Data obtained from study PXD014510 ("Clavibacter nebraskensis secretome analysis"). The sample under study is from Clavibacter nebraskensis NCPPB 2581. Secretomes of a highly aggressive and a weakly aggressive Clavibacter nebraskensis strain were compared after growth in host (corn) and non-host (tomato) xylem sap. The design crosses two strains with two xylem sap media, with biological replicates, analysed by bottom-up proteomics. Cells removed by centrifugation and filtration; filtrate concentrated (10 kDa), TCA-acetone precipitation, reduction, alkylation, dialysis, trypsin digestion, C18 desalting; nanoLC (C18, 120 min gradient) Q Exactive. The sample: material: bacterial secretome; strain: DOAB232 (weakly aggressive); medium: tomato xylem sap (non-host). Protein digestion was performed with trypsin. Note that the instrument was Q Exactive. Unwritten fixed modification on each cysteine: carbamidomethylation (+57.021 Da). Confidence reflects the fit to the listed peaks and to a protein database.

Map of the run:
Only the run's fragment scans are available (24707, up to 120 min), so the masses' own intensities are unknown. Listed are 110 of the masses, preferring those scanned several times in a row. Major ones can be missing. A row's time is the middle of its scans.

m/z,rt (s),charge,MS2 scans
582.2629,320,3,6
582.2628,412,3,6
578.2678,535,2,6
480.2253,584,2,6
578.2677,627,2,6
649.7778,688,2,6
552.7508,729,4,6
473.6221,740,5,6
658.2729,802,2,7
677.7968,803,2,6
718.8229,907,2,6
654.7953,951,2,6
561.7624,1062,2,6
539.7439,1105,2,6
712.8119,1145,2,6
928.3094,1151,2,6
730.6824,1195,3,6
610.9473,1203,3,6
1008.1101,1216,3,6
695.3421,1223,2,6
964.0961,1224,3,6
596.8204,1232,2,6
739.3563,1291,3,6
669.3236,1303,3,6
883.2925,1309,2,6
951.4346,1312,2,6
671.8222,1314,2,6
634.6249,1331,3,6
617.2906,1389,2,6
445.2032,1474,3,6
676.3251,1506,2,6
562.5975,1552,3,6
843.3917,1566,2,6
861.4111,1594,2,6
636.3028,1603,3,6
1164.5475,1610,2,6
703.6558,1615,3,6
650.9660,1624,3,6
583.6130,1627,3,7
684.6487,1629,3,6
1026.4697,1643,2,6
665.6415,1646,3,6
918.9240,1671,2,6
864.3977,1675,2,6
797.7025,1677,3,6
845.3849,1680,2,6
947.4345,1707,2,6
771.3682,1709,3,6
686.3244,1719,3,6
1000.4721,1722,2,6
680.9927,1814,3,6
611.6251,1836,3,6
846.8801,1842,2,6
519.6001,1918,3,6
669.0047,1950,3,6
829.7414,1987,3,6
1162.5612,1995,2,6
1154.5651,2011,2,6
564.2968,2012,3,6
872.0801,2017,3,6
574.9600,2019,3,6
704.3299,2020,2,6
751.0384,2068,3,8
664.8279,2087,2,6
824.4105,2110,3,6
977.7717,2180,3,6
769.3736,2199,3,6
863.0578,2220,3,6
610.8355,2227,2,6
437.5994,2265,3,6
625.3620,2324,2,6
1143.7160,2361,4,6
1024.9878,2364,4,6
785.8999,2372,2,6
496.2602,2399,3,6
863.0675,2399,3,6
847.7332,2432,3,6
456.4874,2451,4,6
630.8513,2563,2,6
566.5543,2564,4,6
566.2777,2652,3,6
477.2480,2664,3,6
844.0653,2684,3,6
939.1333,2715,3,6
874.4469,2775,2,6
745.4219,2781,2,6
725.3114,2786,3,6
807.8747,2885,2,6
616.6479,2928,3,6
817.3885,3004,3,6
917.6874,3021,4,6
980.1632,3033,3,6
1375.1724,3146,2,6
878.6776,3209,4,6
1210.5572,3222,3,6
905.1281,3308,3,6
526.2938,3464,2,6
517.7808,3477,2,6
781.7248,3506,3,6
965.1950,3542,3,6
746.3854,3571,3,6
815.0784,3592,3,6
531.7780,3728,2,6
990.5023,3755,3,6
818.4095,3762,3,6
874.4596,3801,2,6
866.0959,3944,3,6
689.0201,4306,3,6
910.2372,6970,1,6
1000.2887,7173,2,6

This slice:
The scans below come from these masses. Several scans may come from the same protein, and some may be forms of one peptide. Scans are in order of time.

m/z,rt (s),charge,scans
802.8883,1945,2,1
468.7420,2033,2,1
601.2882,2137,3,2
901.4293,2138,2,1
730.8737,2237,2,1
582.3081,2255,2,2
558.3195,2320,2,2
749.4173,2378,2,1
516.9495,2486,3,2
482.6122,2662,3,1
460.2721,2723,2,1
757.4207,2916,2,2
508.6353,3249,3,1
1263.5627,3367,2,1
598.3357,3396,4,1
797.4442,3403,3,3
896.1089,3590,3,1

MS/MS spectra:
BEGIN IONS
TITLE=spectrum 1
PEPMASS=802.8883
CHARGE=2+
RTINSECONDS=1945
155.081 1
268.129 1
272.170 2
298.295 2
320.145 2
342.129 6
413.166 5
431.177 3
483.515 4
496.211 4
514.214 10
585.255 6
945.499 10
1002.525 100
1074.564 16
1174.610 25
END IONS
What it could be:
- (ac)-TDTATAGTAEGTTLPR [good, 90%]
Ions assigned: 1002.525 y10 | 1174.610 y12 | 945.499 y9 | 514.214 b5-H2O | 342.129 b3-H2O | 585.255 b6-H2O | 413.166 b4-H2O | 431.177 b4 | 272.170 y2

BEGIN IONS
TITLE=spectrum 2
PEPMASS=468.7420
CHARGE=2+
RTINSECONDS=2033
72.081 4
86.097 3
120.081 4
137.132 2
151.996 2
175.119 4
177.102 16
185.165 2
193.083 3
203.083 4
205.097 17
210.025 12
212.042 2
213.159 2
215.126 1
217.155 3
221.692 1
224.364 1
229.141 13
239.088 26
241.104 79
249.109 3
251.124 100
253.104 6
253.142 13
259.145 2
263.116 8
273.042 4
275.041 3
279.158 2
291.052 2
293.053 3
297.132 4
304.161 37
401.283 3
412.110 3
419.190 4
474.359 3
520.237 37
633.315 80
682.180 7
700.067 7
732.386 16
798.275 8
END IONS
What it could be:
- GFVLTDER [firm, 99%]
Ions assigned: 633.315 b6 | 304.161 b3 | 520.237 y4 | 205.097 b2 | 732.386 y6 | 177.102 a2 | 419.190 y3 | 120.081 Imm-F | 72.081 Imm-V | 175.119 y1 | 86.097 Imm-L/I

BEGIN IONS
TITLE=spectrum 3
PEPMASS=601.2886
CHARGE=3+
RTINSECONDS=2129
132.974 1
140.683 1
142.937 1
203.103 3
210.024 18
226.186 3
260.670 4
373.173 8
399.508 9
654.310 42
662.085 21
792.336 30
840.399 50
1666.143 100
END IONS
What it could be:
- VTYSDPEVASVGYSEAK [tentative, 60%]
Ions assigned: 840.399 y8 | 654.310 y6 | 792.336 b7

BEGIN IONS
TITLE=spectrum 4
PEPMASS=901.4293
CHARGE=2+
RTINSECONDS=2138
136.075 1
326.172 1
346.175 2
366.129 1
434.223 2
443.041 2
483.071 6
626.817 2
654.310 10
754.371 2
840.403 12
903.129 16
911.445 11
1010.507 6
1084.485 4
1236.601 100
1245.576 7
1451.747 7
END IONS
What it could be:
- VTYSDPEVASVGYSEAK [good, 90%]
Ions assigned: 1236.601 y12 | 840.403 y8 | 911.445 y9 | 654.310 y6 | 1010.507 y10 | 346.175 b3-H2O | 434.223 y4 | 366.129 internal-YSD | 326.172 internal-PEV | 136.075 Imm-Y

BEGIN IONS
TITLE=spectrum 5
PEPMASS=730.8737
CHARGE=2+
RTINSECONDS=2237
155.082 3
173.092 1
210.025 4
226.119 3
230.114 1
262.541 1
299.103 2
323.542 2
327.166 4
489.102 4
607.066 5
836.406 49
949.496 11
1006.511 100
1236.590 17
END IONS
What it could be:
- GPATQGLGFEEAGVK [good, 90%]
Ions assigned: 1006.511 y10 | 836.406 y8 | 949.496 y9 | 327.166 b4 | 226.119 b3 | 155.082 b2 | 173.092 internal-AT | 230.114 internal-TQ

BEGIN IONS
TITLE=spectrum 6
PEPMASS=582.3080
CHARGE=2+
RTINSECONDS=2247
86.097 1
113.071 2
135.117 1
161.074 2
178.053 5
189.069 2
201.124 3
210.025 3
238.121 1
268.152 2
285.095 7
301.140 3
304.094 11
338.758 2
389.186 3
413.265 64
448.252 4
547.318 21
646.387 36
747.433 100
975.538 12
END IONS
What it could be:
- GMDITVVTTAR [firm, 99%]
Ions assigned: 747.433 y7 | 646.387 y6 | 547.318 y5 | 975.538 y9 | 304.094 b3 | 448.252 y4 | 201.124 internal-TV | 161.074 a2 | 189.069 b2 | 86.097 Imm-L/I

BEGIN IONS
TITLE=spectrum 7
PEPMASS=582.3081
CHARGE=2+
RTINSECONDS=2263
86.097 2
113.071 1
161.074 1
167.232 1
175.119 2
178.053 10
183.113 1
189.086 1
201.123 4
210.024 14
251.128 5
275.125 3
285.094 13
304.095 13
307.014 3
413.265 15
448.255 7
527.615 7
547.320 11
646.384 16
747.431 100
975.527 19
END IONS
The same precursor as scan 6 and at about the same time. Recurring here: scan 6's b3, y4, y5, y6 and y7.
What it could be:
- GMDITVVTTAR [firm, 99%]
Ions assigned: 747.431 y7 | 646.384 y6 | 304.095 b3 | 547.320 y5 | 448.255 y4 | 201.123 internal-TV | 86.097 Imm-L/I | 175.119 y1 | 161.074 a2 | 183.113 internal-TV-H2O

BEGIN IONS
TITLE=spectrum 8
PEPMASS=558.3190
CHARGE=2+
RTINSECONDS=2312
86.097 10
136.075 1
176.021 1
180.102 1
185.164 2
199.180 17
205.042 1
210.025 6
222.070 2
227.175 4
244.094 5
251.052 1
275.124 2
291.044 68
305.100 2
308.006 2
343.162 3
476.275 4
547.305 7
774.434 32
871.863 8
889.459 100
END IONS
What it could be:
- IIDGAVADLTK [good, 90%]
Ions assigned: 889.459 y9 | 774.434 y8 | 199.180 a2 | 86.097 Imm-L/I | 547.305 y5 | 244.094 internal-DGA | 476.275 y4 | 227.175 b2 | 343.162 internal-DGAV

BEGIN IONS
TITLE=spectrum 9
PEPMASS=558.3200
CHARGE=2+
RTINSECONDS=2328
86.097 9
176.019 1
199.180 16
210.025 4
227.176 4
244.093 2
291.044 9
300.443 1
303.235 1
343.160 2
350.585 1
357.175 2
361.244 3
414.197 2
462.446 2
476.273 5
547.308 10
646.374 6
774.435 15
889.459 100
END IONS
The same precursor as scan 8 and at about the same time. Shared peaks include that scan's b2, y4, y5, y8 and y9.
What it could be:
- IIDGAVADLTK [firm, 99%]
Ions assigned: 889.459 y9 | 199.180 a2 | 774.435 y8 | 547.308 y5 | 86.097 Imm-L/I | 646.374 y6 | 476.273 y4 | 227.176 b2 | 361.244 y3 | 244.093 internal-DGA | 343.160 internal-DGAV | 357.175 internal-IDGA

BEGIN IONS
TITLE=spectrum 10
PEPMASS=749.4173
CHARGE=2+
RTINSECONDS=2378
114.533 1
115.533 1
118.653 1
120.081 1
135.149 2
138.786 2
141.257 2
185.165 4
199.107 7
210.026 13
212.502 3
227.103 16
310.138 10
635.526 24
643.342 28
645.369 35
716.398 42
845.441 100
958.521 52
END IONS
What it could be:
- IVPETIEAAGATAVR [good, 90%]
Ions assigned: 845.441 y9 | 958.521 y10 | 716.398 y8 | 645.369 y7 | 643.342 y13 2+ | 227.103 internal-PE | 199.107 internal-PE-CO | 185.165 a2

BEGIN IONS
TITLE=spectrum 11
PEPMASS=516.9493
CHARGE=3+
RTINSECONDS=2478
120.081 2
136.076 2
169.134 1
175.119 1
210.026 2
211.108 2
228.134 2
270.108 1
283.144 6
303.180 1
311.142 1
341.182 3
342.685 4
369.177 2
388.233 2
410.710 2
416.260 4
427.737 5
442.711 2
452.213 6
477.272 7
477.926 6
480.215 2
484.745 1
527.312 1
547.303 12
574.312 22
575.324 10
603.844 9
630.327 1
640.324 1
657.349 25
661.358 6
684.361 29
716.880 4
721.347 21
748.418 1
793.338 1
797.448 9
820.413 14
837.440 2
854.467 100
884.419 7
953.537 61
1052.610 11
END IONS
What it could be:
- VQDGPVVGIHMIGAR [firm, 99%]
Ions assigned: 854.467 y8 | 953.537 y9 | 684.361 y6 | 547.303 y5 | 1052.610 y10 | 603.844 y12 2+ | 797.448 y7 | 477.272 y9 2+ | 661.358 y13 2+ | 427.737 y8 2+ | 342.685 y6 2+ | 416.260 y4 | 837.440 y8-NH3 | 480.215 b5-NH3 | 369.177 internal-DGPV | 228.134 b2 | 211.108 b2-NH3 | 270.108 internal-DGP | 303.180 y3 | 175.119 y1

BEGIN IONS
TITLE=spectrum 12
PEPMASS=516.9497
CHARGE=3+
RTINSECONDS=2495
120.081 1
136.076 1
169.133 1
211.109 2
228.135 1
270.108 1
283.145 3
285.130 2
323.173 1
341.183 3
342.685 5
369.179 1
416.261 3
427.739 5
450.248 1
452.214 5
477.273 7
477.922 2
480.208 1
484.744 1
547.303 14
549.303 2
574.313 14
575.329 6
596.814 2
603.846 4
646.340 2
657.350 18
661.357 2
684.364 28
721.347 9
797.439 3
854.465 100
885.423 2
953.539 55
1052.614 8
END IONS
The same precursor as scan 11 and at about the same time. Recurring here: that scan's y7, y8, y8 2+, y9, y9 2+, y10, y12 2+ and y13 2+.
What it could be:
- VQDGPVVGIHMIGAR [firm, 99%]
Ions assigned: 854.465 y8 | 953.539 y9 | 684.364 y6 | 547.303 y5 | 1052.614 y10 | 477.273 y9 2+ | 575.329 y11 2+ | 427.739 y8 2+ | 342.685 y6 2+ | 603.846 y12 2+ | 416.261 y4 | 797.439 y7 | 661.357 y13 2+ | 211.109 b2-NH3 | 228.135 b2 | 270.108 internal-DGP | 369.179 internal-DGPV | 480.208 b5-NH3

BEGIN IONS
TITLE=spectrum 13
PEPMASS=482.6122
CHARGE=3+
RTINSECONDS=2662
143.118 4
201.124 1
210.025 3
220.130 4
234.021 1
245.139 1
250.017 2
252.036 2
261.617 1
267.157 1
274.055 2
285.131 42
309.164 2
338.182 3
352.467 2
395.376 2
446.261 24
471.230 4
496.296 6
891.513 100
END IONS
What it could be:
- AVGDIVPGLQLAHR [tentative, 50%]
Ions assigned: 891.513 y8 | 446.261 y8 2+ | 496.296 y4 | 143.118 a2

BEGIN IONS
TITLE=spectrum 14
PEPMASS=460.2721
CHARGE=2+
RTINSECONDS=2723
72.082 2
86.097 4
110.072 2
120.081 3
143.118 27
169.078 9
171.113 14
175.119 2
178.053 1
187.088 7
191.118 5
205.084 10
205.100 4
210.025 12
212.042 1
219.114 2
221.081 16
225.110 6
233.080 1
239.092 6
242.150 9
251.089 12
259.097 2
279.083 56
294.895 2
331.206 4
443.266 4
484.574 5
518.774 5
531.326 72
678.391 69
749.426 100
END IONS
What it could be:
- GIAFSLGVR [firm, 99%]
Ions assigned: 749.426 y7 | 531.326 y5 | 678.391 y6 | 143.118 a2 | 171.113 b2 | 242.150 b3 | 191.118 internal-AF-CO | 86.097 Imm-L/I | 331.206 y3 | 120.081 Imm-F | 72.082 Imm-V | 219.114 internal-AF | 175.119 y1

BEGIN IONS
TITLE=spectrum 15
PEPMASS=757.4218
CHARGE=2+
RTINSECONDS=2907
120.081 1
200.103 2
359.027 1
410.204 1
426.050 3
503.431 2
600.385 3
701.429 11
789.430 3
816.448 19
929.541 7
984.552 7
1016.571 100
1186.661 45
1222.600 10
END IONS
What it could be:
- AGAQGISLDTGLAAIR [good, 90%]
Ions assigned: 1016.571 y10 | 1186.661 y12 | 816.448 y8 | 701.429 y7 | 929.541 y9 | 600.385 y6 | 200.103 b3

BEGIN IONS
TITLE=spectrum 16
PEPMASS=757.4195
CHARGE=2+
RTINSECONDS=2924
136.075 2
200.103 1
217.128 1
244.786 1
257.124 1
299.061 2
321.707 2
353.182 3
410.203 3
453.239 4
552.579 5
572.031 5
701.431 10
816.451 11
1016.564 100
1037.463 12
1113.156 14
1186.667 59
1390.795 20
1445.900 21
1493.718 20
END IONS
The same precursor as scan 15 and at about the same time. Recurring here: scan 15's b3, y7, y8, y10 and y12.
What it could be:
- AGAQGISLDTGLAAIR [good, 90%]
Ions assigned: 1016.564 y10 | 1186.667 y12 | 816.451 y8 | 701.431 y7 | 200.103 b3 | 257.124 internal-GAQ

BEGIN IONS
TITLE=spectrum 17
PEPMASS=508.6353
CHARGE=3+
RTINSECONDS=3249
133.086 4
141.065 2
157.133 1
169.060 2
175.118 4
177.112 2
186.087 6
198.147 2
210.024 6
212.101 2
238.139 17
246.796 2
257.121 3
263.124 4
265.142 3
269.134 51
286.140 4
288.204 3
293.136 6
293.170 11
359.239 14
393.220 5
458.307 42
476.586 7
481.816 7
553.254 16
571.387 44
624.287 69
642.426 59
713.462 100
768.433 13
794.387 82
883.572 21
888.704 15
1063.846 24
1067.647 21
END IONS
What it could be:
- GQAVTPSAVAAIVALR [firm, 99%]
Ions assigned: 713.462 y7 | 624.287 b7-NH3 | 642.426 y6 | 571.387 y5 | 458.307 y4 | 1067.647 y11 | 883.572 y9 | 359.239 y3 | 186.087 b2 | 286.140 internal-TPS | 175.118 y1 | 288.204 y2 | 257.121 b3 | 169.060 b2-NH3

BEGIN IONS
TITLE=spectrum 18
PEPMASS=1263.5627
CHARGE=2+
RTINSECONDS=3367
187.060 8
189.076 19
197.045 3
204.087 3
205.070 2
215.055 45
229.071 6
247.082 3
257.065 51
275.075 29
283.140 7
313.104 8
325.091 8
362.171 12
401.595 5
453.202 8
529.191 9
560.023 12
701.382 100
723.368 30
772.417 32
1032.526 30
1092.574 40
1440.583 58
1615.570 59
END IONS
What it could be: unidentified

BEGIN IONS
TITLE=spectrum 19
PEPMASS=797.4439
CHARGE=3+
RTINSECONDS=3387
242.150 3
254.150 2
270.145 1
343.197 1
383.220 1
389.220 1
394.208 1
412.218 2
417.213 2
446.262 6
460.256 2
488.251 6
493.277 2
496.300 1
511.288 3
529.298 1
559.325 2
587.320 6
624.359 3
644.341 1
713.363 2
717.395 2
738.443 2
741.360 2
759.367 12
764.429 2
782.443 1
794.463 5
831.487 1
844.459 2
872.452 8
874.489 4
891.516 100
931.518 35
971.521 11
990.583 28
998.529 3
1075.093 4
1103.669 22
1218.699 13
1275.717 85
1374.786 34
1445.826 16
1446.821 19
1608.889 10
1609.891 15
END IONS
What it could be:
- LQTSVPGVYAVGDIVPGLQLAHR [firm, 99%]
Ions assigned: 891.516 y8 | 1275.717 y12 | 931.518 y18 2+ | 1374.786 y13 | 990.583 y9 | 1103.669 y10 | 1446.821 y14 M+1 | 1445.826 y14 | 1609.891 y15 M+1 | 1218.699 y11 | 1608.889 y15 | 488.251 internal-PGVYA | 446.262 y8 2+ | 587.320 internal-PGVYAV | 794.463 y7 | 874.489 y8-NH3 | 1075.093 y21 2+ | 998.529 b10-H2O | 242.150 b2 | 511.288 b5-H2O | 624.359 y5 | 764.429 b8-H2O | 417.213 internal-PGVY | 412.218 b4-H2O | 254.150 internal-VPG | 496.300 y4 | 782.443 b8 | 389.220 y7-NH3 2+ | 343.197 b3 | 529.298 b5

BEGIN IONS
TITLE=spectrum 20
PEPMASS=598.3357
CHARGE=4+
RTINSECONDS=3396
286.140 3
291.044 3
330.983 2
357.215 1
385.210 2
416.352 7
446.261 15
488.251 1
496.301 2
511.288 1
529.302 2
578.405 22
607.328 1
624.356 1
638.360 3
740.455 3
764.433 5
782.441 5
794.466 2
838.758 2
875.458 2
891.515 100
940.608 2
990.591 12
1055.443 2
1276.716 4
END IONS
The same neutral mass as scan 19, at another charge and at about the same time. Shared peaks include that scan's b5, b8, y4, y5, y7, y8, y8 2+ and y9.
What it could be:
- LQTSVPGVYAVGDIVPGLQLAHR [good, 90%]
Ions assigned: 891.515 y8 | 446.261 y8 2+ | 990.591 y9 | 782.441 b8 | 764.433 b8-H2O | 638.360 y12 2+ | 286.140 internal-GDI | 496.301 y4 | 529.302 b5 | 385.210 internal-TSVP | 794.466 y7 | 511.288 b5-H2O | 624.356 y5 | 488.251 internal-PGVYA | 607.328 y5-NH3

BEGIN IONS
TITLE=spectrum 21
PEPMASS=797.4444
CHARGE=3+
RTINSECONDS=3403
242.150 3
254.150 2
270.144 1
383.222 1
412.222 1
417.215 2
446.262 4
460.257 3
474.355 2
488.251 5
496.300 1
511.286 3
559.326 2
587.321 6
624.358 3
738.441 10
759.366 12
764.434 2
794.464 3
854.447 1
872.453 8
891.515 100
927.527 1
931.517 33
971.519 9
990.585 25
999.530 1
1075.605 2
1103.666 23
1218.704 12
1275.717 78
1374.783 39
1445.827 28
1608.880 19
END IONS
The same precursor as scan 19 and at about the same time. Shared peaks include scan 19's y9, y10, y11, y12, y13, y14, y15 and y18 2+.
What it could be:
- LQTSVPGVYAVGDIVPGLQLAHR [firm, 99%]
Ions assigned: 891.515 y8 | 1275.717 y12 | 1374.783 y13 | 931.517 y18 2+ | 1445.827 y14 | 990.585 y9 | 1103.666 y10 | 1608.880 y15 | 1218.704 y11 | 587.321 internal-PGVYAV | 488.251 internal-PGVYA | 446.262 y8 2+ | 624.358 y5 | 794.464 y7 | 511.286 b5-H2O | 242.150 b2 | 417.215 internal-PGVY | 764.434 b8-H2O | 254.150 internal-VPG | 412.222 b4-H2O | 496.300 y4

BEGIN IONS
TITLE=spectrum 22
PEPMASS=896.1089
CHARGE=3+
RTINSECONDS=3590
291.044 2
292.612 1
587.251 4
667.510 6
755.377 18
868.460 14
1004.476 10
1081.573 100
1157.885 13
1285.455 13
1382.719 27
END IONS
What it could be:
- DAQGNTGTMIDSITSLGGVISGAHVER [tentative, 60%]
Ions assigned: 1081.573 y11 | 1382.719 y14 | 755.377 y7 | 868.460 y8

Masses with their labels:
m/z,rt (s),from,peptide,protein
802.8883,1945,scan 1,(ac)-TDTATAGTAEGTTLPR,rplE
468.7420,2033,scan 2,GFVLTDER,lpdB
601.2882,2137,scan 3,VTYSDPEVASVGYSEAK (uncertain),"lpdB, if the peptide is right"
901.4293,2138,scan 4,VTYSDPEVASVGYSEAK,lpdB
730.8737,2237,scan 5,GPATQGLGFEEAGVK,lpdB
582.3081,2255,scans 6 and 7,GMDITVVTTAR,rplE
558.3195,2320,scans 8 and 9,IIDGAVADLTK,rplE
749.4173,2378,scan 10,IVPETIEAAGATAVR,Alpha-D-phosphohexomutase (A0AAI9EJY1)
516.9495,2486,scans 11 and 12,VQDGPVVGIHMIGAR,lpdB
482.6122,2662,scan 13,AVGDIVPGLQLAHR (uncertain),"lpdB, if the peptide is right"
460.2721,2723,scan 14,GIAFSLGVR,lpdB
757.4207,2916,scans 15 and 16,AGAQGISLDTGLAAIR,Alpha-D-phosphohexomutase (A0AAI9EJY1)
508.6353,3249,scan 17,GQAVTPSAVAAIVALR,Alpha-D-phosphohexomutase (A0AAI9EJY1)
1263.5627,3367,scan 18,no label,-
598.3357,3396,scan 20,LQTSVPGVYAVGDIVPGLQLAHR,lpdB
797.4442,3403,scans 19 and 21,LQTSVPGVYAVGDIVPGLQLAHR,lpdB
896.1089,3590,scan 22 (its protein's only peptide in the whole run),DAQGNTGTMIDSITSLGGVISGAHVER (uncertain),"glgC, if the peptide is right (rests on one peptide)"

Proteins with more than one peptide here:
- Scans 1, 6, 7, 8 and 9: 3 peptides of Large ribosomal subunit protein uL5 (rplE, A0AAI9ELB3). These scans cover residues 2-17, 63-73 and 165-175 of its 198 residues.
- Scans 2, 4, 5, 11, 12, 14, 19, 20 and 21: 6 peptides of Dihydrolipoyl dehydrogenase (lpdB, A0AAI8ZII5). These scans cover residues 223-231, 264-278, 282-312, 340-356 and 393-407 of its 457 residues. Scans 3 and 13 may belong here too.
- Scans 10, 15, 16 and 17: 3 peptides of Alpha-D-phosphohexomutase (CMN_00998, A0AAI9EJY1). These scans cover residues 119-134, 267-282 and 307-321 of its 475 residues.